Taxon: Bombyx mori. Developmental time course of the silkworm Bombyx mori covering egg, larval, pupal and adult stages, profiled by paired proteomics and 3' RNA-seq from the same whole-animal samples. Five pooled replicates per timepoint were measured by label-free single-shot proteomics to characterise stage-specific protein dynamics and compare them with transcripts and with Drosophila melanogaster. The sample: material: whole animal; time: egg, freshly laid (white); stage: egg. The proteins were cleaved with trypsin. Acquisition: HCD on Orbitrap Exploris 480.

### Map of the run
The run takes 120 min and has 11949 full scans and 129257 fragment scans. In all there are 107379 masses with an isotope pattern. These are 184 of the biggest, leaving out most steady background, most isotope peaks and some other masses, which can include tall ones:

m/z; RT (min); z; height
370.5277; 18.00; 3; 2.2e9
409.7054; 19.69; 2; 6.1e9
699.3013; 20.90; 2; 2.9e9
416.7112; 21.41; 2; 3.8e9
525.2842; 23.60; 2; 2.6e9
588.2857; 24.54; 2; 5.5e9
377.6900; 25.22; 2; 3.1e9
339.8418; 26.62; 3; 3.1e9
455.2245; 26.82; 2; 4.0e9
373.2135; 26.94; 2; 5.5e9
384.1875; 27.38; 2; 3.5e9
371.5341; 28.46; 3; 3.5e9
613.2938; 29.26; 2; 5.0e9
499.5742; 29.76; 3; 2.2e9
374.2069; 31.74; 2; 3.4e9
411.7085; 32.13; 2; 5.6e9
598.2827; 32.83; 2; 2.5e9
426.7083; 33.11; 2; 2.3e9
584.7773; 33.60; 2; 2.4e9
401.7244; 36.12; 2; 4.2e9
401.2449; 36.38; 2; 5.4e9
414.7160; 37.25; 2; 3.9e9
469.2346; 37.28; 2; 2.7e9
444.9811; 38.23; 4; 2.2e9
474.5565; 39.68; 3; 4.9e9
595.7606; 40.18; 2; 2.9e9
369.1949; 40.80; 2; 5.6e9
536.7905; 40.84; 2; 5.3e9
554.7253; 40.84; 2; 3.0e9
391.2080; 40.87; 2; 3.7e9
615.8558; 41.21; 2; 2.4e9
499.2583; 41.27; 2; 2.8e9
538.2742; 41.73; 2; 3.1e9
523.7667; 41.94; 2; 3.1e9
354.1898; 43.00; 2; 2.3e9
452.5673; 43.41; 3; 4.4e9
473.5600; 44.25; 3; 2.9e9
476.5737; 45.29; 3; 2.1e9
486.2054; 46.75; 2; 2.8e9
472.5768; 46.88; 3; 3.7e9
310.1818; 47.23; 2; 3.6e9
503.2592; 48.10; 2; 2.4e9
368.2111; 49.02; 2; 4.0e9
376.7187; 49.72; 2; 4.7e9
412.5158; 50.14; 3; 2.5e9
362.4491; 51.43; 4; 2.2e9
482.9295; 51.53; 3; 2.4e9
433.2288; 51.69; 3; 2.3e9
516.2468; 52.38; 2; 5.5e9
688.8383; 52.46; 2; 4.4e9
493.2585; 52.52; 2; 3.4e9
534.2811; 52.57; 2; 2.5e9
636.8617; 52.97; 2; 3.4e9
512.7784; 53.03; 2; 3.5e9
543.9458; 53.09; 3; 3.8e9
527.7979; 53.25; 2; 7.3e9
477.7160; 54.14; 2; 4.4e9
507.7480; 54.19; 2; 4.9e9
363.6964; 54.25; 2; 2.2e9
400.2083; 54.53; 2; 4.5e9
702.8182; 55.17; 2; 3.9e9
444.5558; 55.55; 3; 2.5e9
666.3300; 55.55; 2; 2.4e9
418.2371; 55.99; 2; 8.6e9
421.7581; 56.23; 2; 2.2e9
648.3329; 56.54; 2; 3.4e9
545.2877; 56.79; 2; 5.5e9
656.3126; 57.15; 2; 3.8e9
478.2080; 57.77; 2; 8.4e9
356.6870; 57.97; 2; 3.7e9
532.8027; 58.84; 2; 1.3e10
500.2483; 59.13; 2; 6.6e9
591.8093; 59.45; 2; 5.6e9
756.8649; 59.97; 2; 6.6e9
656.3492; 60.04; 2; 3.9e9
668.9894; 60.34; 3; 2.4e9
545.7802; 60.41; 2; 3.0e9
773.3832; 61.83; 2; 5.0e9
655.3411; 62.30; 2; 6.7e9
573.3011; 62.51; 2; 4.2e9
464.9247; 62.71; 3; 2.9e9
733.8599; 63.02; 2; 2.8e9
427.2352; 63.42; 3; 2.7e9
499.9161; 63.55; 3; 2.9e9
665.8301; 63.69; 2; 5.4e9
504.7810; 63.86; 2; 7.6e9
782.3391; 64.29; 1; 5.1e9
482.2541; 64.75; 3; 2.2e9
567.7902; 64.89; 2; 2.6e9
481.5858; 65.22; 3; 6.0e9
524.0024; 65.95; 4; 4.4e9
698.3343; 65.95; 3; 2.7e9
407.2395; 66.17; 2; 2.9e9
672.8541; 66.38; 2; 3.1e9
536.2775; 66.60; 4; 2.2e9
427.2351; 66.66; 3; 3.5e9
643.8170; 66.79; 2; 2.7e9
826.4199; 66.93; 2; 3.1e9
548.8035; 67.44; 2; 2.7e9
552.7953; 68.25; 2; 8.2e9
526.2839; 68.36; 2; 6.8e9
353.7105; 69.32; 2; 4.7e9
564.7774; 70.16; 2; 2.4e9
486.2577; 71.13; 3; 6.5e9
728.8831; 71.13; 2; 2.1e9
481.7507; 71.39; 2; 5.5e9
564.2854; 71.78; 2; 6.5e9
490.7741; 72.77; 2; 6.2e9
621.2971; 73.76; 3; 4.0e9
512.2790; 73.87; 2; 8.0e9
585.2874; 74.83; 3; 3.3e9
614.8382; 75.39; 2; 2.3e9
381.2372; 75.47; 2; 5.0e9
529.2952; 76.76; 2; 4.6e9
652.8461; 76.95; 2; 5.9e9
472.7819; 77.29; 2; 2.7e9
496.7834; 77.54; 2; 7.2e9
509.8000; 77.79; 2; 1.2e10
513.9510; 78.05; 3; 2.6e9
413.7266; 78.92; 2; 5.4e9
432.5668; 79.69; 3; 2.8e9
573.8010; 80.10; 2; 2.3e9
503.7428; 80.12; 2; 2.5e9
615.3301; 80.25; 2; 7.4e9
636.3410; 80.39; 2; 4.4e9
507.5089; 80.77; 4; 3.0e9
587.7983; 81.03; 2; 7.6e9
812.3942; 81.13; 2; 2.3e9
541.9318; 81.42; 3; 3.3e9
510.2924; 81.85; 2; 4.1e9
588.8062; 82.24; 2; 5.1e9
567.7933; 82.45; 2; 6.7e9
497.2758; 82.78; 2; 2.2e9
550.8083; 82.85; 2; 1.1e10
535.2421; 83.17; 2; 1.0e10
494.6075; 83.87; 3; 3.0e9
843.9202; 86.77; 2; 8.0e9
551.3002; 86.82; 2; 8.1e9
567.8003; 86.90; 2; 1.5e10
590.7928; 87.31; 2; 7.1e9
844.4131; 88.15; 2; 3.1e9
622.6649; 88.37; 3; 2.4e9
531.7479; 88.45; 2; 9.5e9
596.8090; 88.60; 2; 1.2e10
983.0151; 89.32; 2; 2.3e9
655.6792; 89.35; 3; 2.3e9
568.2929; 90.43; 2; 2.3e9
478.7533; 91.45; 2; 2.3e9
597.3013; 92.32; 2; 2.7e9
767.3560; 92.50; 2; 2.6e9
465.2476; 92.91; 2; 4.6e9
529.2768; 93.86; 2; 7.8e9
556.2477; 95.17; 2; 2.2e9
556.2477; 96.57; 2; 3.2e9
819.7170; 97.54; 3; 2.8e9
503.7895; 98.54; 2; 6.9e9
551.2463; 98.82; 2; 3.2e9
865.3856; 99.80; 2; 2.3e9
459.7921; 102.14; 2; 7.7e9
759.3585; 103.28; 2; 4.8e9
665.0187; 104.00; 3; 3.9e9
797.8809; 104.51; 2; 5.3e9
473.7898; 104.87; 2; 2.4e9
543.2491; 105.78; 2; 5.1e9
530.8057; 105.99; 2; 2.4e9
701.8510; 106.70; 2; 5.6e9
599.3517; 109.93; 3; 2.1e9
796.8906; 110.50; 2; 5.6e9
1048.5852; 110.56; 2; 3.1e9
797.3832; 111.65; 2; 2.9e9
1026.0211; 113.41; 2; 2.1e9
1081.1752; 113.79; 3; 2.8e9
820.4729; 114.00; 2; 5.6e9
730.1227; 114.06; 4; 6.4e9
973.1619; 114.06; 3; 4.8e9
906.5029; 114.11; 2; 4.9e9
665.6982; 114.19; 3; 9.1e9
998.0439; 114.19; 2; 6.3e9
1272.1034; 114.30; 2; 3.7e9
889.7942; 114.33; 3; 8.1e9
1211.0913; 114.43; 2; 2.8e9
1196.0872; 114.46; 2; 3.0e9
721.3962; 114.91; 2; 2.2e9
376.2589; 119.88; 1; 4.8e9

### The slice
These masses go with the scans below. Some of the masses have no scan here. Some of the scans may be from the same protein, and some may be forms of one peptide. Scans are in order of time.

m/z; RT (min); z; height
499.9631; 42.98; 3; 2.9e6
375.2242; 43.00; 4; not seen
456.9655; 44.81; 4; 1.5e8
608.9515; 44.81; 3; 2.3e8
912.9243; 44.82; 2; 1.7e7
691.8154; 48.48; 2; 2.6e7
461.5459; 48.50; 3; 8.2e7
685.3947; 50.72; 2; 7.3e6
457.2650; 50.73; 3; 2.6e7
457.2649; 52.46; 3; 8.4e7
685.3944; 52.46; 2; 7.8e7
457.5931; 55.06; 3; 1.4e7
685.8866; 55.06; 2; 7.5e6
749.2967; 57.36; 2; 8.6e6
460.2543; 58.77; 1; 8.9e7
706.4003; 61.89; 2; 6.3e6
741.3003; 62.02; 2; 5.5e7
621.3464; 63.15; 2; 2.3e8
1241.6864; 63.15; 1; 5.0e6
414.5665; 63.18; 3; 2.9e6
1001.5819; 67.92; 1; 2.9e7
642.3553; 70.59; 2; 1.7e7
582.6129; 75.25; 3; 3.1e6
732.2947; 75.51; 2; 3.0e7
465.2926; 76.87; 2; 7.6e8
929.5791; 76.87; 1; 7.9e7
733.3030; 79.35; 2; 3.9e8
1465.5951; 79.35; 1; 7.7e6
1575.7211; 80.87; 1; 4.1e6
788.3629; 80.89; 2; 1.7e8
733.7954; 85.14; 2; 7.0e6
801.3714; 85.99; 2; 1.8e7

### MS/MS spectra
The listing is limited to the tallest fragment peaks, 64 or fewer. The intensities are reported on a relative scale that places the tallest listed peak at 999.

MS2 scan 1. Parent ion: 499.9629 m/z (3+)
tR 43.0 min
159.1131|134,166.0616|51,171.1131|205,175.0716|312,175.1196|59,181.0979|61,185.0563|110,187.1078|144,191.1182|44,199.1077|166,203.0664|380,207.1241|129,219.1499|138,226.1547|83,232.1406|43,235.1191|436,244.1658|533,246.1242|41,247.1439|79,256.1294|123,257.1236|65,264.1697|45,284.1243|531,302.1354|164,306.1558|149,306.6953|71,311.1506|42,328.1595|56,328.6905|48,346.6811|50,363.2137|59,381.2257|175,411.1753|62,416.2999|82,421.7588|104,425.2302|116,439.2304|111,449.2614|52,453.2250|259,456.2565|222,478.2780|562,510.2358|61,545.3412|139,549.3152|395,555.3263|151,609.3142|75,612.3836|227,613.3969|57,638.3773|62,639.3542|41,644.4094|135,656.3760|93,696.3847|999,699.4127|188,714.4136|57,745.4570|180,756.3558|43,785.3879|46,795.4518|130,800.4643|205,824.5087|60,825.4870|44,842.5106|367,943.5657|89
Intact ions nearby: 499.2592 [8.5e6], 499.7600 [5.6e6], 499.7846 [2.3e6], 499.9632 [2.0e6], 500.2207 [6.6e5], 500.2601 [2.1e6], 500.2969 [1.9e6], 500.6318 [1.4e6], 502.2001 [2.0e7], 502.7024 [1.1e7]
Proposed sequence: KAANAVTPTVELRK
Assignment confidence: 0.99
From: Fatty acid-binding protein, muscle (BmFABP1, Q2QEH2)
Ions assigned: 264.1697 y4-H2O 2+, 328.6905 b7 2+, 416.2999 y3, 421.7588 y7 2+, 439.2304 b5-NH3, 456.2565 b5, 545.3412 y4, 555.3263 b6, 644.4094 y5, 656.3760 b7, 745.4570 y6, 825.4870 y7-NH3, 842.5106 y7, 943.5657 y8
Probably co-isolated: DSVFAPHPK, charge 2, m/z 499.26; its peaks: 203.0664 b2, 244.1658 y2, 302.1354 b3, 381.2257 y3, 478.2780 y4, 549.3152 y5, 696.3847 y6, 795.4518 y7

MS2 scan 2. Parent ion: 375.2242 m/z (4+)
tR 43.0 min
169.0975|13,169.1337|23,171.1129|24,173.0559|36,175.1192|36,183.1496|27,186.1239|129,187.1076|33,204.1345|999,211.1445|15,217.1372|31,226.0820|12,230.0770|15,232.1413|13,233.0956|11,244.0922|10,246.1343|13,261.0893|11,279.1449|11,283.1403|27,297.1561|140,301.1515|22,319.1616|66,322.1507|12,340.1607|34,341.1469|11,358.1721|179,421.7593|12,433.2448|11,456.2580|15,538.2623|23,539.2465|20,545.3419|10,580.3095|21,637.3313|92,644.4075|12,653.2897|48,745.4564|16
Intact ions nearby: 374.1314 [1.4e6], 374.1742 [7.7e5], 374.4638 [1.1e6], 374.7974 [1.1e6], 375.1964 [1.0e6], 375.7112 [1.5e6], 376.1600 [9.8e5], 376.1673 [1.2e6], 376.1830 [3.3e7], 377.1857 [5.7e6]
Same neutral mass as scan 1, at another charge and at about the same time. Shared peaks include that scan's b5, y4, y5, y6 and y7 2+.
Proposed sequence: KAANAVTPTVELRK
Assignment confidence: 0.90
From: Fatty acid-binding protein, muscle (BmFABP1, Q2QEH2)
Ions assigned: 421.7593 y7 2+, 456.2580 b5, 545.3419 y4, 644.4075 y5, 745.4564 y6

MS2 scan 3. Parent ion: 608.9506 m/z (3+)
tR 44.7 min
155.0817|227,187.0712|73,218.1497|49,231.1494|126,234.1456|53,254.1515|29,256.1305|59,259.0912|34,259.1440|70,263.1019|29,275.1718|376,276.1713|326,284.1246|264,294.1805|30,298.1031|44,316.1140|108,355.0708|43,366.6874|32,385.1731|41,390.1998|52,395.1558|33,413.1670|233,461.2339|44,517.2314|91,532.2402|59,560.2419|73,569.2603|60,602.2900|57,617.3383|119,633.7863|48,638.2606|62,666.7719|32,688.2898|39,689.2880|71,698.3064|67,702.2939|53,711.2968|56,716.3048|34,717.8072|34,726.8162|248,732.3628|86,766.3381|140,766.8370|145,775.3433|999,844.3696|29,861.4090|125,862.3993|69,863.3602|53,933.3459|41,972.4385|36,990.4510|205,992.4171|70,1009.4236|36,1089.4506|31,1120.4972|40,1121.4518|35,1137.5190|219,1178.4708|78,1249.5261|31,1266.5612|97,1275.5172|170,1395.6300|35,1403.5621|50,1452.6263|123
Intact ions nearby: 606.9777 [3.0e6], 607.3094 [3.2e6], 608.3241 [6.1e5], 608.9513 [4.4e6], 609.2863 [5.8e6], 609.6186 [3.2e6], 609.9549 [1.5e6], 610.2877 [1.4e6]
Proposed sequence: FKPGEEFEEDRADGAK
Assignment confidence: 0.99
From: Fatty acid-binding protein, muscle (BmFABP1, Q2QEH2)
Ions assigned: 155.0817 internal-PG, 187.0712 internal-GE, 218.1497 y2, 259.0912 internal-EE, 259.1440 b2-NH3, 275.1718 y3, 276.1713 b2, 284.1246 internal-PGE, 298.1031 internal-GEE-H2O, 316.1140 internal-GEE, 366.6874 y7 2+, 390.1998 y4, 413.1670 internal-PGEE, 461.2339 y5, 517.2314 y14 3+, 569.2603 y10 2+, 617.3383 y6, 633.7863 y11 2+, 698.3064 y12 2+, 717.8072 y13-H2O 2+, 726.8162 y13 2+, 732.3628 y7, 766.3381 y14-H2O 2+, 766.8370 b13-H2O 2+, 775.3433 y14 2+, 861.4090 y8, 972.4385 y9-H2O, 990.4510 y9, 1120.4972 y10-NH3, 1137.5190 y10, 1249.5261 y11-NH3, 1266.5612 y11, 1452.6263 y13

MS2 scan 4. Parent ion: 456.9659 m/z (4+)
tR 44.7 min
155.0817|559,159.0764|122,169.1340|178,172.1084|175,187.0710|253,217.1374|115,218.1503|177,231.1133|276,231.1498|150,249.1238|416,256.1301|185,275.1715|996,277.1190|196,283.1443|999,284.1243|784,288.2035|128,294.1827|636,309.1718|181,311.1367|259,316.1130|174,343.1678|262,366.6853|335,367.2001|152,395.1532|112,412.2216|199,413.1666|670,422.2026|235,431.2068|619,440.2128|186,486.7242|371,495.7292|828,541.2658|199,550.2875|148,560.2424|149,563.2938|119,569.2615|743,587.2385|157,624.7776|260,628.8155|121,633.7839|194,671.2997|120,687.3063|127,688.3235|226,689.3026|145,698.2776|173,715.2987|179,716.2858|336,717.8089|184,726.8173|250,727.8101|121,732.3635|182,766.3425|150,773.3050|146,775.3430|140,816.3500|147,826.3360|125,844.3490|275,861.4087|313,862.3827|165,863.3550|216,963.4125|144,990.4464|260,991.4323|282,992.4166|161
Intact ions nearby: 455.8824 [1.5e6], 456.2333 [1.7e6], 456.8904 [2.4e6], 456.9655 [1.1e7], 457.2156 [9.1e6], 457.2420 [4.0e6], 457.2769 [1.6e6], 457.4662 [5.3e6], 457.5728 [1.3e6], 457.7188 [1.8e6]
The same neutral mass as scan 3, in a different charge state and at about the same time. Recurring here: scan 3's y7, y7 2+, y8, y9, y10 2+, y11 2+, y13 2+ and y14 2+.
Proposed sequence: FKPGEEFEEDRADGAK
Assignment confidence: 0.99
From: Fatty acid-binding protein, muscle (BmFABP1, Q2QEH2)
Ions assigned: 155.0817 internal-PG, 159.0764 internal-GE-CO, 187.0710 internal-GE, 218.1503 y2, 249.1238 internal-EF-CO, 275.1715 y3, 277.1190 internal-EF, 284.1243 internal-PGE, 309.1718 y6 2+, 316.1130 internal-GEE, 366.6853 y7 2+, 412.2216 internal-KPGE, 413.1666 internal-PGEE, 422.2026 y8-H2O 2+, 431.2068 y8 2+, 486.7242 y9-H2O 2+, 495.7292 y9 2+, 569.2615 y10 2+, 624.7776 y11-H2O 2+, 633.7839 y11 2+, 671.2997 b6-NH3, 688.3235 b6, 689.3026 y12-H2O 2+, 717.8089 y13-H2O 2+, 726.8173 y13 2+, 732.3635 y7, 766.3425 y14-H2O 2+, 775.3430 y14 2+, 861.4087 y8, 990.4464 y9

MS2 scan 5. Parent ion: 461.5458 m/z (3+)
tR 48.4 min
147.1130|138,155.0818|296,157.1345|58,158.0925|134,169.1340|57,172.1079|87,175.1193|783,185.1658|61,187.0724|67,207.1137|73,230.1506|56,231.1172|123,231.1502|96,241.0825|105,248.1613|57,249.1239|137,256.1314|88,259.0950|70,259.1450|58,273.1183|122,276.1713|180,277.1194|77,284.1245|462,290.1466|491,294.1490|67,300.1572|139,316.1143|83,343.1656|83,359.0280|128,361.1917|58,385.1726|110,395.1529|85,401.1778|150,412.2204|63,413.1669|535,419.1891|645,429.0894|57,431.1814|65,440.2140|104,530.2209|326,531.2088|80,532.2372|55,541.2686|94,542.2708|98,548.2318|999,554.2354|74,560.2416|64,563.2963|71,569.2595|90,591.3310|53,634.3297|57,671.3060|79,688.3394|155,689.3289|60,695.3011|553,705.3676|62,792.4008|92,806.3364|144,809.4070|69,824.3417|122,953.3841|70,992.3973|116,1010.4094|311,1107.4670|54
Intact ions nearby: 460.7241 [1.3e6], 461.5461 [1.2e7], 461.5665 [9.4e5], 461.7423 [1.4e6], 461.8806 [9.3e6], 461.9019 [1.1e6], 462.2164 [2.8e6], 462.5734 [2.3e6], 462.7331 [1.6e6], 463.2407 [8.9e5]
Relative to scan 3, the neutral mass is about 442.21 Da lighter. Recurring here: scan 3's b2. Shifted by that mass: scan 3's y6 to 175.1193 (y1 here), y7 to 290.1466 (y2 here), y8 to 419.1891 (y3 here), y9 to 548.2318 (y4 here), y10 to 695.3011 (y5 here).
Proposed sequence: FKPGEEFEEDR
Assignment confidence: 0.99
From: Fatty acid-binding protein, muscle (BmFABP1, Q2QEH2)
Ions assigned: 155.0818 internal-PG, 158.0925 y1-NH3, 175.1193 y1, 187.0724 internal-GE, 207.1137 b4-NH3 2+, 241.0825 internal-EE-H2O, 249.1239 internal-EF-CO, 259.0950 internal-EE, 259.1450 b2-NH3, 273.1183 y2-NH3, 276.1713 b2, 277.1194 internal-EF, 284.1245 internal-PGE, 290.1466 y2, 316.1143 internal-GEE, 401.1778 y3-H2O, 412.2204 internal-KPGE, 413.1669 internal-PGEE, 419.1891 y3, 530.2209 y4-H2O, 531.2088 y4-NH3, 548.2318 y4, 554.2354 y9 2+, 671.3060 b6-NH3, 695.3011 y5, 806.3364 y6-H2O, 824.3417 y6, 953.3841 y7, 992.3973 y8-H2O, 1010.4094 y8, 1107.4670 y9

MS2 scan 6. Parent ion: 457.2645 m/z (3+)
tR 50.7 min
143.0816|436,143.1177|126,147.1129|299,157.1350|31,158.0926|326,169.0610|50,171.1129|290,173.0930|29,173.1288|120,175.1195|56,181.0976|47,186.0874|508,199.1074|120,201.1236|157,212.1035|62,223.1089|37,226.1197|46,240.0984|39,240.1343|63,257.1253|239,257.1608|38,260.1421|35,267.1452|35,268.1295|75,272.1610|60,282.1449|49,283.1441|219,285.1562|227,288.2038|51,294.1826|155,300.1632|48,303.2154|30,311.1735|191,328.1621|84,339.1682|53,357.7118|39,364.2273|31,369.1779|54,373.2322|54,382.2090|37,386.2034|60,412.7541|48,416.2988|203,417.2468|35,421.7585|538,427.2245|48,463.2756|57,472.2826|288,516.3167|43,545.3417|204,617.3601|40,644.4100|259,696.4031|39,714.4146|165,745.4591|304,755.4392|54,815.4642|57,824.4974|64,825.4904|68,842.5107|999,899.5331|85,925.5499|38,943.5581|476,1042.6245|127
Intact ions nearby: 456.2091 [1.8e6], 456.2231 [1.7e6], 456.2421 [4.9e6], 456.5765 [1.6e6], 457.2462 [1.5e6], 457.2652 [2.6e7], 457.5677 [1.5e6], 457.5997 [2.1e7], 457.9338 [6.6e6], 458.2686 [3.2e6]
Compared with scan 1, the neutral mass is about 128.10 Da lighter. Shared peaks include that scan's y3, y4, y5, y6, y7, y7 2+ and y8. Moved by the same mass: that scan's b5 to 328.1621 (b4 here).
Proposed sequence: AANAVTPTVELRK
Assignment confidence: 0.99
From: Fatty acid-binding protein, muscle (BmFABP1, Q2QEH2)
Ions assigned: 143.0816 b2, 143.1177 internal-AV-CO, 147.1129 y1, 158.0926 internal-AN-CO, 171.1129 internal-AV, 173.1288 internal-VT-CO, 181.0976 internal-TP-H2O, 186.0874 internal-AN, 199.1074 internal-TP, 201.1236 internal-VT, 240.0984 b3-NH3, 257.1253 b3, 272.1610 internal-AVT, 285.1562 internal-NAV, 303.2154 y2, 328.1621 b4, 364.2273 y6-H2O 2+, 373.2322 y6 2+, 386.2034 internal-NAVT, 412.7541 y7-H2O 2+, 416.2988 y3, 421.7585 y7 2+, 463.2756 y8-H2O 2+, 472.2826 y8 2+, 545.3417 y4, 644.4100 y5, 696.4031 internal-PTVELR, 745.4591 y6, 824.4974 y7-H2O, 825.4904 y7-NH3, 842.5107 y7, 925.5499 y8-H2O, 943.5581 y8, 1042.6245 y9

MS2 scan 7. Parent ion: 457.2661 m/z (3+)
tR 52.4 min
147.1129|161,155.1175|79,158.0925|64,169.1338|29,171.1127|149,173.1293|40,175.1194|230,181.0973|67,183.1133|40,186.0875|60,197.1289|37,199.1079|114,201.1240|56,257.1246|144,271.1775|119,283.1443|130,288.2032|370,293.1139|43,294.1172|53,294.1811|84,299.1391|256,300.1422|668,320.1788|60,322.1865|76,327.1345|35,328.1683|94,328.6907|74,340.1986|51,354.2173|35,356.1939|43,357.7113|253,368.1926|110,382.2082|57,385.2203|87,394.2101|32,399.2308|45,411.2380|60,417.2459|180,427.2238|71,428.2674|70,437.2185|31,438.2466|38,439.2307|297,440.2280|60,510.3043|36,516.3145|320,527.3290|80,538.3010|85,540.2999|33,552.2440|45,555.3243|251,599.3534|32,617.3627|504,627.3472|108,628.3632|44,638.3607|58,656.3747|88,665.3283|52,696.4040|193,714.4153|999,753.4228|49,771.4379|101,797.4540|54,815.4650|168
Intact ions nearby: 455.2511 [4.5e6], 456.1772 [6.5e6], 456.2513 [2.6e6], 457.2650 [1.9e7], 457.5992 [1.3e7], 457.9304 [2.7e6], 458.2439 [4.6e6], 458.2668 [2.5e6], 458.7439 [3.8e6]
Compared with scan 1, this peptide measures about 128.09 Da lighter. Recurring here: that scan's b6, b7 and b7 2+. Shifted by that mass: that scan's y3 to 288.2032 (y2 here), y4 to 417.2459 (y3 here), y5 to 516.3145 (y4 here), y6 to 617.3627 (y5 here), y7 to 714.4153 (y6 here).
Proposed sequence: KAANAVTPTVELR
Assignment confidence: 0.99
From: Fatty acid-binding protein, muscle (BmFABP1, Q2QEH2)
Ions assigned: 158.0925 y1-NH3, 171.1127 internal-AV, 173.1293 internal-VT-CO, 175.1194 y1, 181.0973 internal-TP-H2O, 183.1133 b2-NH3, 186.0875 internal-AN, 199.1079 internal-TP, 201.1240 internal-VT, 257.1246 internal-AAN, 271.1775 b3, 288.2032 y2, 320.1788 b7-NH3 2+, 328.6907 b7 2+, 356.1939 internal-ANAV, 357.7113 y6 2+, 368.1926 b4-NH3, 385.2203 b4, 417.2459 y3, 438.2466 b5-H2O, 439.2307 b5-NH3, 516.3145 y4, 527.3290 a6, 538.3010 b6-NH3, 540.2999 internal-PTVEL, 555.3243 b6, 599.3534 y5-H2O, 617.3627 y5, 638.3607 b7-H2O, 656.3747 b7, 696.4040 y6-H2O, 714.4153 y6, 753.4228 b8, 797.4540 y7-H2O, 815.4650 y7

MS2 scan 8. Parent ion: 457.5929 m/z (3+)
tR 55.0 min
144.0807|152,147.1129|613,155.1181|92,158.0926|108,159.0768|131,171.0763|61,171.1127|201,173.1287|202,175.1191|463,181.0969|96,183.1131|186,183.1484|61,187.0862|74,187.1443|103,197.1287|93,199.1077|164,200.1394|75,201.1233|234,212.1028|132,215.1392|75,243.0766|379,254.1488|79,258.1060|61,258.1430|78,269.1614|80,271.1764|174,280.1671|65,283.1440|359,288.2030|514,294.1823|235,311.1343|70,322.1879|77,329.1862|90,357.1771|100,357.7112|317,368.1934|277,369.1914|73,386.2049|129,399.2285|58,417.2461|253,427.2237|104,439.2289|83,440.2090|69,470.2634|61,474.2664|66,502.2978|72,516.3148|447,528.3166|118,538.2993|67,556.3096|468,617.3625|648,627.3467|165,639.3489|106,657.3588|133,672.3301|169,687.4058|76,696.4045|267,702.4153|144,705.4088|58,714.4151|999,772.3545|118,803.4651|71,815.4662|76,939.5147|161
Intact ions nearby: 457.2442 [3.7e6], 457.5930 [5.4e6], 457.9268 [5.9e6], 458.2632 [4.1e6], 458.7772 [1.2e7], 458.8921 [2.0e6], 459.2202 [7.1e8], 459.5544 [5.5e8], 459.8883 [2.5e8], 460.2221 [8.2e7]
Against scan 7, this peptide measures about 0.98 Da heavier. The peaks in common include that scan's y1, y2, y3, y4, y5, y6, y6 2+ and y7. Moved by the same mass, divided by the ion's charge: scan 7's b4 to 386.2049, b6 to 556.3096, b7 to 657.3588, b7 2+ to 329.1862.
Proposed sequence: KAAN(+0.98)AVTPTVELR
Assignment confidence: 0.95
From: Fatty acid-binding protein, muscle (BmFABP1, Q2QEH2)
Ions assigned: 158.0926 y1-NH3, 171.1127 internal-AV, 173.1287 internal-VT-CO, 175.1191 y1, 181.0969 internal-TP-H2O, 183.1131 b2-NH3, 199.1077 internal-TP, 200.1394 b2, 201.1233 internal-VT, 254.1488 b3-NH3, 271.1764 b3, 288.2030 y2, 329.1862 b7 2+, 357.1771 internal-AN(+0.98)AV, 357.7112 y6 2+, 368.1934 b4-H2O, 369.1914 b8-NH3 2+, 386.2049 b4, 417.2461 y3, 439.2289 b5-H2O, 516.3148 y4, 528.3166 a6, 538.2993 b6-H2O, 556.3096 b6, 617.3625 y5, 639.3489 b7-H2O, 657.3588 b7, 696.4045 y6-H2O, 714.4151 y6, 815.4662 y7

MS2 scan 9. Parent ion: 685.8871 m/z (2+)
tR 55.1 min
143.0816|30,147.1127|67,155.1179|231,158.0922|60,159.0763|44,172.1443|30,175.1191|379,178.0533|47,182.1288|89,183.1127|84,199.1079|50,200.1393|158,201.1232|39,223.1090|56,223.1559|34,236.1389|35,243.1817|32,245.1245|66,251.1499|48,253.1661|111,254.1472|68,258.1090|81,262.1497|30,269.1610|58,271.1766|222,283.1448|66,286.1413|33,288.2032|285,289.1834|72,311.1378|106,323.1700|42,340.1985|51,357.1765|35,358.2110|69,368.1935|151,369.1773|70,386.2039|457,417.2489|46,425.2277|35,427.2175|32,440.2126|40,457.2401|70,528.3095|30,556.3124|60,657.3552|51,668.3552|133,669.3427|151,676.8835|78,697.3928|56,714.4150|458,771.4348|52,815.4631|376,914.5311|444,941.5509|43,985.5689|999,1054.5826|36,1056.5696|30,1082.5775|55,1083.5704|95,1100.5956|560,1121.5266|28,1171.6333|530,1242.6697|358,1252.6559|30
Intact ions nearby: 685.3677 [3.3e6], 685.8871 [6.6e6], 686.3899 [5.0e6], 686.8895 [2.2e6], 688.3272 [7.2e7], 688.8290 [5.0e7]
Same neutral mass as scan 8, at another charge and at about the same time. Recurring here: that scan's b4, b6, b7, y1, y2, y3, y6 and y7.
Proposed sequence: KAAN(+0.98)AVTPTVELR
Assignment confidence: 0.99
From: Fatty acid-binding protein, muscle (BmFABP1, Q2QEH2)
Ions assigned: 143.0816 internal-AA, 158.0922 y1-NH3, 172.1443 a2, 175.1191 y1, 182.1288 b2-H2O, 183.1127 b2-NH3, 199.1079 internal-TP, 200.1393 b2, 201.1232 internal-VT, 243.1817 a3, 253.1661 b3-H2O, 254.1472 b3-NH3, 258.1090 internal-AAN(+0.98), 271.1766 b3, 286.1413 internal-N(+0.98)AV, 288.2032 y2, 357.1765 internal-AN(+0.98)AV, 358.2110 a4, 368.1935 b4-H2O, 369.1773 b4-NH3, 386.2039 b4, 417.2489 y3, 427.2175 internal-PTVE, 440.2126 b5-NH3, 457.2401 b5, 556.3124 b6, 657.3552 b7, 676.8835 prec-H2O 2+, 697.3928 y6-NH3, 714.4150 y6, 815.4631 y7, 914.5311 y8, 985.5689 y9, 1082.5775 y10-H2O, 1083.5704 b11, 1100.5956 y10, 1171.6333 y11, 1242.6697 y12

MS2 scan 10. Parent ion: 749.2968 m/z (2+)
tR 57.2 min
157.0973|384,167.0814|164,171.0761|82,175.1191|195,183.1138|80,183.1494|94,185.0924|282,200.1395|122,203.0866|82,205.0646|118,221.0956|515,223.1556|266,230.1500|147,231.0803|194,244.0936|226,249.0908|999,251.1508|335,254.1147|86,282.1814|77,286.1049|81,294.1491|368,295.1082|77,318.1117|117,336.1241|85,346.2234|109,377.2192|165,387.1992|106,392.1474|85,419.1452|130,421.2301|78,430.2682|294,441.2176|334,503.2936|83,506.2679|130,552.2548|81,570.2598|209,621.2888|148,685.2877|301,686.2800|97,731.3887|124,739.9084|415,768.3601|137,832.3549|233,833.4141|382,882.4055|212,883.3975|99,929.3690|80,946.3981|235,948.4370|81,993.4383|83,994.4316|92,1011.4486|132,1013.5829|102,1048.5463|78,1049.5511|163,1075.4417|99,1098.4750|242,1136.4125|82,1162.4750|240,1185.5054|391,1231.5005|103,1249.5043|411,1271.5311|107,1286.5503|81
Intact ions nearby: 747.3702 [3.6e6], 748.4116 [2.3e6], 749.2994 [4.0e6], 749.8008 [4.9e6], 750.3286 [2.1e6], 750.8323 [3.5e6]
Proposed sequence: M(+15.99)TSSENFDEFM(+15.99)K
Assignment confidence: 0.99
From: Fatty acid-binding protein, muscle (BmFABP1, Q2QEH2)
Ions assigned: 185.0924 b2-CH4SO, 221.0956 a2, 230.1500 y2-CH4SO, 231.0803 b2-H2O, 249.0908 b2, 294.1491 y2, 318.1117 b3-H2O, 336.1241 b3, 377.2192 y3-CH4SO, 392.1474 internal-FDE, 441.2176 y3, 552.2548 y4-H2O, 570.2598 y4, 621.2888 y5-CH4SO, 685.2877 y5, 768.3601 y6-CH4SO, 832.3549 y6, 882.4055 y7-CH4SO, 929.3690 y7-NH3, 946.3981 y7, 1011.4486 y8-CH4SO, 1075.4417 y8, 1098.4750 y9-CH4SO, 1162.4750 y9, 1185.5054 y10-CH4SO, 1231.5005 y10-H2O, 1249.5043 y10, 1286.5503 y11-CH4SO

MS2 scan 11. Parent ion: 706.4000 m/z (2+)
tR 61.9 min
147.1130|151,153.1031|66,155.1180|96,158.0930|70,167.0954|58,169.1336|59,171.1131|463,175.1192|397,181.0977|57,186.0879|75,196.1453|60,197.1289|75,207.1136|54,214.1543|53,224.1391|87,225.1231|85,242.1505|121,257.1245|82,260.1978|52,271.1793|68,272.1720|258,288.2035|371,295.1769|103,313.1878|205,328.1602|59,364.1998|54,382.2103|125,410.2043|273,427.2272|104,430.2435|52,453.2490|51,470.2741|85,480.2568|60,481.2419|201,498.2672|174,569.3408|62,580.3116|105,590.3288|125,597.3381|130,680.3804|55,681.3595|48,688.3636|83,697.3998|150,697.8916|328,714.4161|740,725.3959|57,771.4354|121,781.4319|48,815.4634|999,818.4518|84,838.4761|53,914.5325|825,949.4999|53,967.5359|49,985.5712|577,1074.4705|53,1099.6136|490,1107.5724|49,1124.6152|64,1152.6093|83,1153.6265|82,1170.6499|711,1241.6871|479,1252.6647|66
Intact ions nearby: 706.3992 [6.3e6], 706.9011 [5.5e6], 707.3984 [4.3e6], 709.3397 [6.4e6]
Relative to scan 7, the neutral mass is about 42.01 Da heavier. Shared peaks include scan 7's y1, y2, y6 and y7. Moved by the same mass: that scan's b3 to 313.1878, b4 to 427.2272, b6 to 597.3381.
Proposed sequence: (+42.01)-KAANAVTPTVELR
Assignment confidence: 0.90
From: Fatty acid-binding protein, muscle (BmFABP1, Q2QEH2)
Ions assigned: 158.0930 y1-NH3, 171.1131 b1, 175.1192 y1, 186.0879 internal-AN, 214.1543 a2, 224.1391 b2-H2O, 225.1231 b2-NH3, 242.1505 b2, 257.1245 internal-AAN, 271.1793 y2-NH3, 288.2035 y2, 295.1769 b3-H2O, 313.1878 b3, 328.1602 internal-AANA, 410.2043 b4-NH3, 427.2272 b4, 470.2741 a5, 480.2568 b5-H2O, 481.2419 b5-NH3, 498.2672 b5, 569.3408 a6, 580.3116 b6-NH3, 597.3381 b6, 680.3804 b7-H2O, 681.3595 b7-NH3, 697.3998 prec-H2O 2+, 697.8916 prec-NH3 2+, 714.4161 y6, 815.4634 y7, 914.5325 y8, 985.5712 y9, 1099.6136 y10, 1107.5724 b11-NH3, 1153.6265 y11-NH3, 1170.6499 y11, 1241.6871 y12

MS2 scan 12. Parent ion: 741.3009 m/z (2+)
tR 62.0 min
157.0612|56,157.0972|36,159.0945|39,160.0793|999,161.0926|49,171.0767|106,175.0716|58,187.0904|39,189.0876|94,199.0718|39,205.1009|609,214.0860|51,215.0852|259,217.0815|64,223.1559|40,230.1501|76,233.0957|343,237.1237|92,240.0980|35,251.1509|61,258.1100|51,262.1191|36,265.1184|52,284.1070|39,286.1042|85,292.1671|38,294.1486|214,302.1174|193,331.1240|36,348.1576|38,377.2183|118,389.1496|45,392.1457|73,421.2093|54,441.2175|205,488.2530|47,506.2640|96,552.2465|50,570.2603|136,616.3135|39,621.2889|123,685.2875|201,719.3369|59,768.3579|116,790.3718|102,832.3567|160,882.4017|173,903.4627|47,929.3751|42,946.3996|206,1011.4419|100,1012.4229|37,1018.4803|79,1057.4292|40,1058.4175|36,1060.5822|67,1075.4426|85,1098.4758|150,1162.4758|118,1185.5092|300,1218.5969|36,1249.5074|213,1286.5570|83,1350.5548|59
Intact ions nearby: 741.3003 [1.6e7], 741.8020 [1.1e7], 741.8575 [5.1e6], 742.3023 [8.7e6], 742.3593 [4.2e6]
Compared with scan 10, this peptide measures about 15.99 Da lighter. The peaks in common include scan 10's y3, y4, y5, y6, y7, y8, y9 and y10. Shifted by that mass: scan 10's b2 to 233.0957.
Proposed sequence: MTSSENFDEFM(+15.99)K
Assignment confidence: 0.99
From: Fatty acid-binding protein, muscle (BmFABP1, Q2QEH2)
Ions assigned: 157.0612 internal-SS-H2O, 161.0926 internal-TS-CO, 171.0767 internal-TS-H2O, 175.0716 internal-SS, 189.0876 internal-TS, 199.0718 internal-SE-H2O, 205.1009 a2, 215.0852 b2-H2O, 217.0815 internal-SE, 230.1501 y2-CH4SO, 233.0957 b2, 262.1191 internal-NF, 294.1486 y2, 302.1174 b3-H2O, 331.1240 internal-SEN, 377.2183 y3-CH4SO, 389.1496 b4-H2O, 392.1457 internal-FDE, 441.2175 y3, 506.2640 y4-CH4SO, 552.2465 y4-H2O, 570.2603 y4, 621.2889 y5-CH4SO, 685.2875 y5, 768.3579 y6-CH4SO, 832.3567 y6, 882.4017 y7-CH4SO, 929.3751 y7-NH3, 946.3996 y7, 1011.4419 y8-CH4SO, 1057.4292 y8-H2O, 1058.4175 y8-NH3, 1075.4426 y8, 1098.4758 y9-CH4SO, 1162.4758 y9, 1185.5092 y10-CH4SO, 1249.5074 y10, 1286.5570 y11-CH4SO, 1350.5548 y11

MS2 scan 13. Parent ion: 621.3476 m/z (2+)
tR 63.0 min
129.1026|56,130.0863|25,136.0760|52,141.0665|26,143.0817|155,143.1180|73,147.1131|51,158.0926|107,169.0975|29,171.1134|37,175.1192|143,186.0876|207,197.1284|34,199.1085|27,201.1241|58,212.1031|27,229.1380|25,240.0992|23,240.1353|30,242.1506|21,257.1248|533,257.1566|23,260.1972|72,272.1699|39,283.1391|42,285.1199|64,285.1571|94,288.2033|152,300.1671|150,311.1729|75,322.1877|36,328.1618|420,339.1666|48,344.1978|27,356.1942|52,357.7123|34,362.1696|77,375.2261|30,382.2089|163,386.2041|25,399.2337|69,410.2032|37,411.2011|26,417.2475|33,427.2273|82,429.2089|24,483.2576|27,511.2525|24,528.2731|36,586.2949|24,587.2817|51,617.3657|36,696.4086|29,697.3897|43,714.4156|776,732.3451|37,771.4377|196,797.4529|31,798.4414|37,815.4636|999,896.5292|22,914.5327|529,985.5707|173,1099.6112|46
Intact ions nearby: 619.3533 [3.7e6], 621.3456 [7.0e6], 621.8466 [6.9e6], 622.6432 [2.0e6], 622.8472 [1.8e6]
Relative to scan 6, this peptide measures about 128.09 Da lighter. Shared peaks include that scan's b2, b3 and b4. Shifted by that mass: scan 6's y2 to 175.1192 (y1 here), y3 to 288.2033 (y2 here), y4 to 417.2475 (y3 here), y6 to 617.3657 (y5 here), y7 to 714.4156 (y6 here).
Proposed sequence: AANAVTPTVELR
Assignment confidence: 0.99
From: Fatty acid-binding protein, muscle (BmFABP1, Q2QEH2)
Ions assigned: 143.0817 b2, 143.1180 internal-AV-CO, 158.0926 y1-NH3, 171.1134 internal-AV, 175.1192 y1, 186.0876 internal-AN, 199.1085 internal-TP, 201.1241 internal-VT, 240.0992 b3-NH3, 257.1248 b3, 285.1571 internal-NAV, 288.2033 y2, 300.1671 a4, 328.1618 b4, 356.1942 internal-ANAV, 357.7123 y6 2+, 386.2041 internal-NAVT, 399.2337 y3-H2O, 410.2032 b5-NH3, 417.2475 y3, 427.2273 b5, 511.2525 b6-NH3, 528.2731 b6, 617.3657 y5, 696.4086 y6-H2O, 697.3897 y6-NH3, 714.4156 y6, 797.4529 y7-H2O, 798.4414 y7-NH3, 815.4636 y7, 896.5292 y8-H2O, 914.5327 y8, 985.5707 y9, 1099.6112 y10

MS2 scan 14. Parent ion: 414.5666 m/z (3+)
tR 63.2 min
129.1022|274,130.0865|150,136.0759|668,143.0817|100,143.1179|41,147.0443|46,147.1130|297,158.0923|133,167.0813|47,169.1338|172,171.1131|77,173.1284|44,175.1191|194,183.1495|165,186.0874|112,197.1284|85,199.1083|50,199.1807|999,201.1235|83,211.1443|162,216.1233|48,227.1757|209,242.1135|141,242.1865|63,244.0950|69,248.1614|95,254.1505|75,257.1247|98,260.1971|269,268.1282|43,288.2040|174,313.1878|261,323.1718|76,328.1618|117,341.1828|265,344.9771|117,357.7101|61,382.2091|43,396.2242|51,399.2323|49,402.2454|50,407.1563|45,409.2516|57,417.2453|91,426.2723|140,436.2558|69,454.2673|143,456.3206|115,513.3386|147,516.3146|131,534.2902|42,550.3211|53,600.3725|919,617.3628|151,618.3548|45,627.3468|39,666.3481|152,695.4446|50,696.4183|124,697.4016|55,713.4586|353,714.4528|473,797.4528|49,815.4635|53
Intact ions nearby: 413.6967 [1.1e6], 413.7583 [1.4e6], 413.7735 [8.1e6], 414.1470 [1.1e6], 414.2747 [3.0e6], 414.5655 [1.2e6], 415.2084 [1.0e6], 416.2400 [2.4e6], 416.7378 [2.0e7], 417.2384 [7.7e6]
Same neutral mass as scan 13, in a different charge state and at about the same time. Recurring here: scan 13's b3, b4, y1, y2, y3, y5, y6 2+ and y7.
Proposed sequence: AANAVTPTVELR
Assignment confidence: 0.90
From: Fatty acid-binding protein, muscle (BmFABP1, Q2QEH2)
Ions assigned: 143.0817 b2, 158.0923 y1-NH3, 175.1191 y1, 257.1247 b3, 288.2040 y2, 328.1618 b4, 357.7101 y6 2+, 399.2323 y3-H2O, 417.2453 y3, 516.3146 y4, 617.3628 y5, 797.4528 y7-H2O, 815.4635 y7

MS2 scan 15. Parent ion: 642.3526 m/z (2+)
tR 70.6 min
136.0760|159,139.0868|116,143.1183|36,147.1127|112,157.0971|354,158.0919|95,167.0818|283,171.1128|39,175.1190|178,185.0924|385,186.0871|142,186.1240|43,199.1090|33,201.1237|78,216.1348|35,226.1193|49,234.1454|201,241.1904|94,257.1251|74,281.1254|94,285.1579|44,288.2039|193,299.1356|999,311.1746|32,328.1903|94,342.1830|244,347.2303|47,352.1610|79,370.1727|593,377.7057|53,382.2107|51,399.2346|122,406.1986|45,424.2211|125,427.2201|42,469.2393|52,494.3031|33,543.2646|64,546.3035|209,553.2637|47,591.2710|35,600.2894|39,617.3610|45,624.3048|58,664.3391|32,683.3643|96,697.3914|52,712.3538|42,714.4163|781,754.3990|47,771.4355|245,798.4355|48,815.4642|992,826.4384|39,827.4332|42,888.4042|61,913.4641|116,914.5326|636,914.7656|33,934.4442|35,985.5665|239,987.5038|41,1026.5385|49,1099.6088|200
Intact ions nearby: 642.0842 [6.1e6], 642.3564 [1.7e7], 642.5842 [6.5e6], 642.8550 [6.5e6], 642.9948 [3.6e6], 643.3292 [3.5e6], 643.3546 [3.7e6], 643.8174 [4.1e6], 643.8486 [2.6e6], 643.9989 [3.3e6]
Against scan 13, this peptide measures about 42.01 Da heavier. Shared peaks include that scan's y1, y2, y5, y6, y7, y8, y9 and y10. Shifted by that mass: that scan's b2 to 185.0924, b3 to 299.1356, b4 to 370.1727, b5 to 469.2393.
Proposed sequence: (+42.01)-AANAVTPTVELR
Assignment confidence: 0.80
Runners-up: none of these - 0.20
From: Fatty acid-binding protein, muscle (BmFABP1, Q2QEH2), if the peptide is right
Ions assigned: 143.1183 internal-AV-CO, 157.0971 a2, 158.0919 y1-NH3, 167.0818 b2-H2O, 171.1128 internal-AV, 175.1190 y1, 185.0924 b2, 186.0871 internal-AN, 199.1090 internal-TP, 201.1237 internal-VT, 257.1251 internal-ANA, 281.1254 b3-H2O, 285.1579 internal-NAV, 288.2039 y2, 299.1356 b3, 352.1610 b4-H2O, 370.1727 b4, 399.2346 y3-H2O, 427.2201 internal-PTVE, 469.2393 b5, 553.2637 b6-NH3, 617.3610 y5, 697.3914 y6-NH3, 714.4163 y6, 798.4355 y7-NH3, 815.4642 y7, 914.5326 y8, 985.5665 y9, 1099.6088 y10

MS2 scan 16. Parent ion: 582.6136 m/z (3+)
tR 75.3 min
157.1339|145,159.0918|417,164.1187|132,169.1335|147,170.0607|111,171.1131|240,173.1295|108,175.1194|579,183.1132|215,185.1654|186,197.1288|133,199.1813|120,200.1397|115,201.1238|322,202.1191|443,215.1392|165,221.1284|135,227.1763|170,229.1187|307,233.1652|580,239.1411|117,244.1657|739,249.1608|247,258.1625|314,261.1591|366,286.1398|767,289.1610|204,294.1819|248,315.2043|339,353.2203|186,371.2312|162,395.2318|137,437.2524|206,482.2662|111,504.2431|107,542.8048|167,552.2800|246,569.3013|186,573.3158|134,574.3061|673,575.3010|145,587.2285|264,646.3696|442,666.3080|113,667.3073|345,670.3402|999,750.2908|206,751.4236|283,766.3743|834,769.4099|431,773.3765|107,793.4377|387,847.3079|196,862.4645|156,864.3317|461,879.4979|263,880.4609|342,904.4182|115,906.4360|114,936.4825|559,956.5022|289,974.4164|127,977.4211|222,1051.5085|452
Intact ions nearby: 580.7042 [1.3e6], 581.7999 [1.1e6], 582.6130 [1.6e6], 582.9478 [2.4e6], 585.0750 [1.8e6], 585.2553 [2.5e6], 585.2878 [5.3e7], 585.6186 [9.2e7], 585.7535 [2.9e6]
Proposed sequence: (+42.01)-KDGDEYNLVTSSTFK
Assignment confidence: 0.85
Runners-up: none of these - 0.15
From: Fatty acid-binding protein, muscle (BmFABP1, Q2QEH2)
Ions assigned: 171.1131 b1, 286.1398 b2, 294.1819 y2, 395.2318 y3, 482.2662 y4, 569.3013 y5, 587.2285 b5, 667.3073 b12-H2O 2+, 670.3402 y6, 750.2908 b6, 769.4099 y7, 847.3079 b7-NH3, 864.3317 b7, 977.4211 b8

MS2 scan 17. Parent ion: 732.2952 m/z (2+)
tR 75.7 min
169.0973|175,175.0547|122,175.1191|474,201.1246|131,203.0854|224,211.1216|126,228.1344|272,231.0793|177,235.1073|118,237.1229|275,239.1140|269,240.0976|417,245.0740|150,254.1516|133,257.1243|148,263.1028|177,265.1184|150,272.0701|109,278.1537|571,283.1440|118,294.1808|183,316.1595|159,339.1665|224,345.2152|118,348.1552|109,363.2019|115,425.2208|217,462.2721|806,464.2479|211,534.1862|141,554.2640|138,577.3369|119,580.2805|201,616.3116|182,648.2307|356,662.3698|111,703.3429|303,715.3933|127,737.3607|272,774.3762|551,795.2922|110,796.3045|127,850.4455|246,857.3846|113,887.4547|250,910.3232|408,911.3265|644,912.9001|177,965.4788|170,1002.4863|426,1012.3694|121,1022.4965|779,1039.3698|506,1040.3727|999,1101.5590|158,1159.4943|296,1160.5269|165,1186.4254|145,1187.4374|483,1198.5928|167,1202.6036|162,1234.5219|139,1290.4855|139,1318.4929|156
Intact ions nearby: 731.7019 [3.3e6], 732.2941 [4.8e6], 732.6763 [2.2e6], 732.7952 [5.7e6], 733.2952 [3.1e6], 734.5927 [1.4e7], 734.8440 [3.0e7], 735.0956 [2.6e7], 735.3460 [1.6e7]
Proposed sequence: M(+15.99)T(-18.01)SSENFDEFMK
Assignment confidence: 0.45
Runners-up: M(+15.99)TS(-18.01)SENFDEFMK - 0.10; M(+15.99)TSS(-18.01)ENFDEFMK - 0.10; M(+15.99)TSSENFD(-18.01)EFMK - 0.10; none of these - 0.25
The doubt is over which residue is modified.
From: Fatty acid-binding protein, muscle (BmFABP1, Q2QEH2), if the peptide is right
Ions assigned (first sequence): 203.0854 a2, 231.0793 b2, 278.1537 y2, 425.2208 y3, 534.1862 b5, 554.2640 y4, 648.2307 b6, 795.2922 b7, 910.3232 b8, 1039.3698 b9, 1186.4254 b10

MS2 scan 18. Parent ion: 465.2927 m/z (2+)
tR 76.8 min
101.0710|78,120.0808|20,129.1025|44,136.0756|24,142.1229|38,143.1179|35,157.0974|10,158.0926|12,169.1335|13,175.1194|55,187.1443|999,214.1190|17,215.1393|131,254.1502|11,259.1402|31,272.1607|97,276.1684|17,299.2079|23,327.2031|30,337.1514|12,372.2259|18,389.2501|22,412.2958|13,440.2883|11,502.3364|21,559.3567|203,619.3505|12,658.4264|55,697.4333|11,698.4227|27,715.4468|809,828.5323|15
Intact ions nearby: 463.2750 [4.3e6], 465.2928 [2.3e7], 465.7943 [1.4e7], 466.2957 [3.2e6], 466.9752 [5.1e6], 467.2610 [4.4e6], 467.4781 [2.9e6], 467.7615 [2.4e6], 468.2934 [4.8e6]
Proposed sequence: TIGVGLITR
Assignment confidence: 0.99
From: Fatty acid-binding protein, muscle (BmFABP1, Q2QEH2)
Ions assigned: 129.1025 internal-GV-CO, 157.0974 internal-GV, 158.0926 y1-NH3, 175.1194 y1, 187.1443 a2, 214.1190 internal-GVG, 215.1393 b2, 254.1502 b3-H2O, 259.1402 y2-NH3, 272.1607 b3, 276.1684 y2, 327.2031 internal-IGVG, 372.2259 y3-NH3, 389.2501 y3, 502.3364 y4, 559.3567 y5, 658.4264 y6, 697.4333 y7-H2O, 698.4227 y7-NH3, 715.4468 y7, 828.5323 y8

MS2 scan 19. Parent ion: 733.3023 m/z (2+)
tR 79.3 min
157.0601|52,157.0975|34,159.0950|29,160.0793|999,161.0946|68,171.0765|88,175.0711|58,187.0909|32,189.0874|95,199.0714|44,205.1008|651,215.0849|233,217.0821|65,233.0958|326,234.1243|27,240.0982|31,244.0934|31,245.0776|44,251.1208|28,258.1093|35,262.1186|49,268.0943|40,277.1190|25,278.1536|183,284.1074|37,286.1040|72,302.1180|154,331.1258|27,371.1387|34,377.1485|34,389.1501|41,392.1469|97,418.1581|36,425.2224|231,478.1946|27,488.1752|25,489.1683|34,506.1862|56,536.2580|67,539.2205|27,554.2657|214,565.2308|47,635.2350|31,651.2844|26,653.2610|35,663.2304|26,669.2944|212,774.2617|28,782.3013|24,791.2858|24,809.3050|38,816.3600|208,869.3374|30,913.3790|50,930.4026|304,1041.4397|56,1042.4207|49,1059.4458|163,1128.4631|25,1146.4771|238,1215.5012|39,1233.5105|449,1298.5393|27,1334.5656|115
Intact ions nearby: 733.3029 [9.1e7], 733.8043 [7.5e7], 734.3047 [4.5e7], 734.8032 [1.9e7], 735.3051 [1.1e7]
Relative to scan 12, this peptide measures about 16.00 Da lighter. Shared peaks include that scan's b2. Shifted by that mass: that scan's y2 to 278.1536, y3 to 425.2224, y4 to 554.2657, y5 to 669.2944, y6 to 816.3600.
Proposed sequence: MTSSENFDEFMK
Assignment confidence: 0.99
From: Fatty acid-binding protein, muscle (BmFABP1, Q2QEH2)
Ions assigned: 157.0601 internal-SS-H2O, 171.0765 internal-TS-H2O, 175.0711 internal-SS, 189.0874 internal-TS, 199.0714 internal-SE-H2O, 205.1008 a2, 215.0849 b2-H2O, 217.0821 internal-SE, 233.0958 b2, 234.1243 internal-NF-CO, 244.0934 internal-EN, 245.0776 internal-DE, 262.1186 internal-NF, 277.1190 internal-EF, 278.1536 y2, 302.1180 b3-H2O, 331.1258 internal-SEN, 377.1485 internal-NFD, 389.1501 b4-H2O, 392.1469 internal-FDE, 418.1581 internal-SSEN, 425.2224 y3, 478.1946 internal-SENF, 506.1862 internal-ENFD, 536.2580 y4-H2O, 554.2657 y4, 565.2308 y9-NH3 2+, 651.2844 y5-H2O, 669.2944 y5, 816.3600 y6, 913.3790 y7-NH3, 930.4026 y7, 1041.4397 y8-H2O, 1042.4207 y8-NH3, 1059.4458 y8, 1128.4631 y9-H2O, 1146.4771 y9, 1215.5012 y10-H2O, 1233.5105 y10, 1334.5656 y11

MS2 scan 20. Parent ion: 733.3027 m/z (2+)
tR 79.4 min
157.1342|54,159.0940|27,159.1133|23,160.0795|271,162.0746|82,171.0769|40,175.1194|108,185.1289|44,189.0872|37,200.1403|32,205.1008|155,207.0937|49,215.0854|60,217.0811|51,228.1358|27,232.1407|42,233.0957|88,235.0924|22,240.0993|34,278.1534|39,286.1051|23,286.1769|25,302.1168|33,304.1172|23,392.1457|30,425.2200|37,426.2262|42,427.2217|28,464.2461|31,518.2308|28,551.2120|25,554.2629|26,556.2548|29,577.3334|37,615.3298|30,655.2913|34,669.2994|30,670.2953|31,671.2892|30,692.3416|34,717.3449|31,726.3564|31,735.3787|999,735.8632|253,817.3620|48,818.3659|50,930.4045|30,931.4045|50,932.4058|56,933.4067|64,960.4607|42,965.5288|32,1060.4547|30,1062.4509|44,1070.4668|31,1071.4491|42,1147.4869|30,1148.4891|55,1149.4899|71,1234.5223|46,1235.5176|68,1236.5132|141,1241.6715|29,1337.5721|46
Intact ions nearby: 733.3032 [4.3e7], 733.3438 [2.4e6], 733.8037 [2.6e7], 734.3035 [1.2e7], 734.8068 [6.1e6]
Same precursor as scan 19 and at about the same time. Recurring here: scan 19's b2, y2, y3, y4, y5 and y7.
Proposed sequence: MTSSENFDEFMK
Assignment confidence: 0.90
From: Fatty acid-binding protein, muscle (BmFABP1, Q2QEH2)
Ions assigned: 205.1008 a2, 215.0854 b2-H2O, 233.0957 b2, 278.1534 y2, 302.1168 b3-H2O, 425.2200 y3, 554.2629 y4, 669.2994 y5, 930.4045 y7

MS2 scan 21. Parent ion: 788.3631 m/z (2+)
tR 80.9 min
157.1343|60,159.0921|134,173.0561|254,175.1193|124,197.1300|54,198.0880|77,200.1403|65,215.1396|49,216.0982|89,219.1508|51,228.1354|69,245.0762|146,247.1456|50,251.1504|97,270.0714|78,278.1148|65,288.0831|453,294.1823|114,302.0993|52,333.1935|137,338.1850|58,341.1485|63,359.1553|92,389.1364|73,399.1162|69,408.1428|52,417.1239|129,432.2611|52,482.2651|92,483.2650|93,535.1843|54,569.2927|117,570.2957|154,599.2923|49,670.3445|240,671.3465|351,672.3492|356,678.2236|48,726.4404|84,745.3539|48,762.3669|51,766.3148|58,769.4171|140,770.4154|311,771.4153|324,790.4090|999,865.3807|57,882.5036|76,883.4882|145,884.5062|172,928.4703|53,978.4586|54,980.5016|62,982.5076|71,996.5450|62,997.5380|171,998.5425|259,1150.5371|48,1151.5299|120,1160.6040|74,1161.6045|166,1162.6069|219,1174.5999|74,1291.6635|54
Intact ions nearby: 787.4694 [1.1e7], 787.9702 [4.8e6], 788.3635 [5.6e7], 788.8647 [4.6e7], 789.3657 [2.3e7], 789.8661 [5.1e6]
Relative to scan 16, the neutral mass is about 170.11 Da lighter. Recurring here: that scan's y2, y4, y5, y6 and y7. Shifted by that mass: that scan's b5 to 417.1239 (b4 here).
Proposed sequence: DGDEYNLVTSSTFK
Assignment confidence: 0.99
From: Fatty acid-binding protein, muscle (BmFABP1, Q2QEH2)
Ions assigned: 173.0561 b2, 270.0714 b3-H2O, 288.0831 b3, 294.1823 y2, 302.0993 internal-GDE, 399.1162 b4-H2O, 408.1428 internal-DEY, 417.1239 b4, 482.2651 y4, 569.2927 y5, 670.3445 y6, 769.4171 y7, 882.5036 y8, 996.5450 y9

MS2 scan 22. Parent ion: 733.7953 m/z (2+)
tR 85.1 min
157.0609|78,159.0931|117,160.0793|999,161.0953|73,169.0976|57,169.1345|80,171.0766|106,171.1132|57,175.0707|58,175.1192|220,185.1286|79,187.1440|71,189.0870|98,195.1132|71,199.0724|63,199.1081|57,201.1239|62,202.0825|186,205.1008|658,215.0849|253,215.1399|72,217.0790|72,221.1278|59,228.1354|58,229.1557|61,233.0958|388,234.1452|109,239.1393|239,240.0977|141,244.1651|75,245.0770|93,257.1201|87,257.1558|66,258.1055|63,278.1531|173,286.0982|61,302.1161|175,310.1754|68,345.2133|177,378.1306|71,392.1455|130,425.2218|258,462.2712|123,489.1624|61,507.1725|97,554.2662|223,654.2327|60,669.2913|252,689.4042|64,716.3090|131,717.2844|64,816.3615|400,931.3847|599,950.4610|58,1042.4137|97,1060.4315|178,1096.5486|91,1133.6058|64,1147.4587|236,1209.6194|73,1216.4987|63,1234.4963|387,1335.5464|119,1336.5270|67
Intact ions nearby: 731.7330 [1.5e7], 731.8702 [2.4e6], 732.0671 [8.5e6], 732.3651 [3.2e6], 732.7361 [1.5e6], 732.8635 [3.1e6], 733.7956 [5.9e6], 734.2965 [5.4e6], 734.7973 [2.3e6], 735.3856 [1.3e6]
Against scan 20, this peptide measures about 0.99 Da heavier. Recurring here: scan 20's b2, y2, y3, y4 and y5. Moved by the same mass: that scan's y7 to 931.3847.
Proposed sequence: MTSSEN(+0.98)FDEFMK
Assignment confidence: 0.99
From: Fatty acid-binding protein, muscle (BmFABP1, Q2QEH2)
Ions assigned: 157.0609 internal-SS-H2O, 171.0766 internal-TS-H2O, 175.0707 internal-SS, 189.0870 internal-TS, 205.1008 a2, 215.0849 b2-H2O, 233.0958 b2, 245.0770 internal-EN(+0.98), 278.1531 y2, 302.1161 b3-H2O, 378.1306 internal-N(+0.98)FD, 392.1455 internal-EN(+0.98)F, 425.2218 y3, 507.1725 internal-EN(+0.98)FD, 554.2662 y4, 669.2913 y5, 816.3615 y6, 931.3847 y7, 1042.4137 y8-H2O, 1060.4315 y8, 1147.4587 y9, 1234.4963 y10, 1335.5464 y11

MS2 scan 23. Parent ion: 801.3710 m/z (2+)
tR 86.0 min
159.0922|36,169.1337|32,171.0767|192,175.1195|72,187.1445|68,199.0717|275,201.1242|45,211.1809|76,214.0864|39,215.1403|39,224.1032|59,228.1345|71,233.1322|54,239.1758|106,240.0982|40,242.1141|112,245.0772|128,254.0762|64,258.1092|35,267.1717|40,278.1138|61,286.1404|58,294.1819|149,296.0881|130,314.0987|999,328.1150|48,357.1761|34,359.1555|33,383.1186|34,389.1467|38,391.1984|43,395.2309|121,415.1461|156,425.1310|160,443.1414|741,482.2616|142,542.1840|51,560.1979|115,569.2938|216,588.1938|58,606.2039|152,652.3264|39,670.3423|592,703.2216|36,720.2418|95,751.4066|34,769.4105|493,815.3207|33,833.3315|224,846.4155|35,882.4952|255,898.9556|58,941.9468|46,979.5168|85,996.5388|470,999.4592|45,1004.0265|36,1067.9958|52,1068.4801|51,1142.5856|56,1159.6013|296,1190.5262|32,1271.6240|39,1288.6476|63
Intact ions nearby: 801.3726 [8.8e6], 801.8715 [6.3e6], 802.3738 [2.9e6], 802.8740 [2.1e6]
Against scan 21, the neutral mass is about 26.02 Da heavier. The peaks in common include that scan's y2, y4, y5, y6, y7, y8 and y9. Moved by the same mass: that scan's b2 to 199.0717, b3 to 314.0987, b4 to 443.1414.
Proposed sequence: (+26.02)-DGDEYNLVTSSTFK
Assignment confidence: 0.85
Runners-up: none of these - 0.15
From: Fatty acid-binding protein, muscle (BmFABP1, Q2QEH2)
Ions assigned: 171.0767 a2, 199.0717 b2, 201.1242 internal-VT, 228.1345 internal-NL, 245.0772 internal-DE, 278.1138 internal-YN, 294.1819 y2, 296.0881 b3-H2O, 314.0987 b3, 391.1984 internal-YNL, 395.2309 y3, 415.1461 a4, 425.1310 b4-H2O, 443.1414 b4, 482.2616 y4, 569.2938 y5, 588.1938 b5-H2O, 606.2039 b5, 652.3264 y6-H2O, 670.3423 y6, 703.2216 b6-NH3, 720.2418 b6, 751.4066 y7-H2O, 769.4105 y7, 815.3207 b7-H2O, 833.3315 b7, 882.4952 y8, 979.5168 y9-NH3, 996.5388 y9, 1159.6013 y10, 1271.6240 y11-NH3, 1288.6476 y11

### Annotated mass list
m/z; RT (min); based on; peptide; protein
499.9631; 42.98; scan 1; KAANAVTPTVELRK; BmFABP1
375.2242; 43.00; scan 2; KAANAVTPTVELRK; BmFABP1
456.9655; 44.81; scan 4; FKPGEEFEEDRADGAK; BmFABP1
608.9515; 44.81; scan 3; FKPGEEFEEDRADGAK; BmFABP1
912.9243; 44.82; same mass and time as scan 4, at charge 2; FKPGEEFEEDRADGAK; BmFABP1
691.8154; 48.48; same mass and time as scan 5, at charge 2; FKPGEEFEEDR; BmFABP1
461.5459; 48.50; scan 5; FKPGEEFEEDR; BmFABP1
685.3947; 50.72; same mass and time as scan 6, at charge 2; AANAVTPTVELRK; BmFABP1
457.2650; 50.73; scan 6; AANAVTPTVELRK; BmFABP1
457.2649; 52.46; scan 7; KAANAVTPTVELR; BmFABP1
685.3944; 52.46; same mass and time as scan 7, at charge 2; KAANAVTPTVELR; BmFABP1
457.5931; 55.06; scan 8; KAAN(+0.98)AVTPTVELR; BmFABP1
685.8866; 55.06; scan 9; KAAN(+0.98)AVTPTVELR; BmFABP1
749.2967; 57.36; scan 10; M(+15.99)TSSENFDEFM(+15.99)K; BmFABP1
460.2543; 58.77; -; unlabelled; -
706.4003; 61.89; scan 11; (+42.01)-KAANAVTPTVELR; BmFABP1
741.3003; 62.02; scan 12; MTSSENFDEFM(+15.99)K; BmFABP1
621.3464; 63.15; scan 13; AANAVTPTVELR; BmFABP1
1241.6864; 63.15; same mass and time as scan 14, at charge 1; AANAVTPTVELR; BmFABP1
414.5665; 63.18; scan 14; AANAVTPTVELR; BmFABP1
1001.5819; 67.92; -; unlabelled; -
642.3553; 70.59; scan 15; (+42.01)-AANAVTPTVELR (uncertain); BmFABP1, if the peptide is right
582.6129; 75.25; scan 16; (+42.01)-KDGDEYNLVTSSTFK; BmFABP1
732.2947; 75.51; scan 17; M(+15.99)T(-18.01)SSENFDEFMK (only a guess); BmFABP1, if the peptide is right
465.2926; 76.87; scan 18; TIGVGLITR; BmFABP1
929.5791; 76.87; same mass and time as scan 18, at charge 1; TIGVGLITR; BmFABP1
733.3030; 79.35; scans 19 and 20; MTSSENFDEFMK; BmFABP1
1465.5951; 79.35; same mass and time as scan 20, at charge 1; MTSSENFDEFMK; BmFABP1
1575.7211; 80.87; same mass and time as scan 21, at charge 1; DGDEYNLVTSSTFK; BmFABP1
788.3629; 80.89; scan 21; DGDEYNLVTSSTFK; BmFABP1
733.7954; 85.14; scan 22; MTSSEN(+0.98)FDEFMK; BmFABP1
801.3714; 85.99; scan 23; (+26.02)-DGDEYNLVTSSTFK; BmFABP1

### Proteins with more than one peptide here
- Scans 1, 2, 3, 4, 5, 6, 7, 8, 9, 10, 11, 12, 13, 14, 16, 18, 19, 20, 21, 22 and 23: 10 peptides of Fatty acid-binding protein, muscle (BmFABP1, Q2QEH2). These scans cover residues 10-58 and 64-79 of its 132 residues. Scans 15 and 17 may belong here too.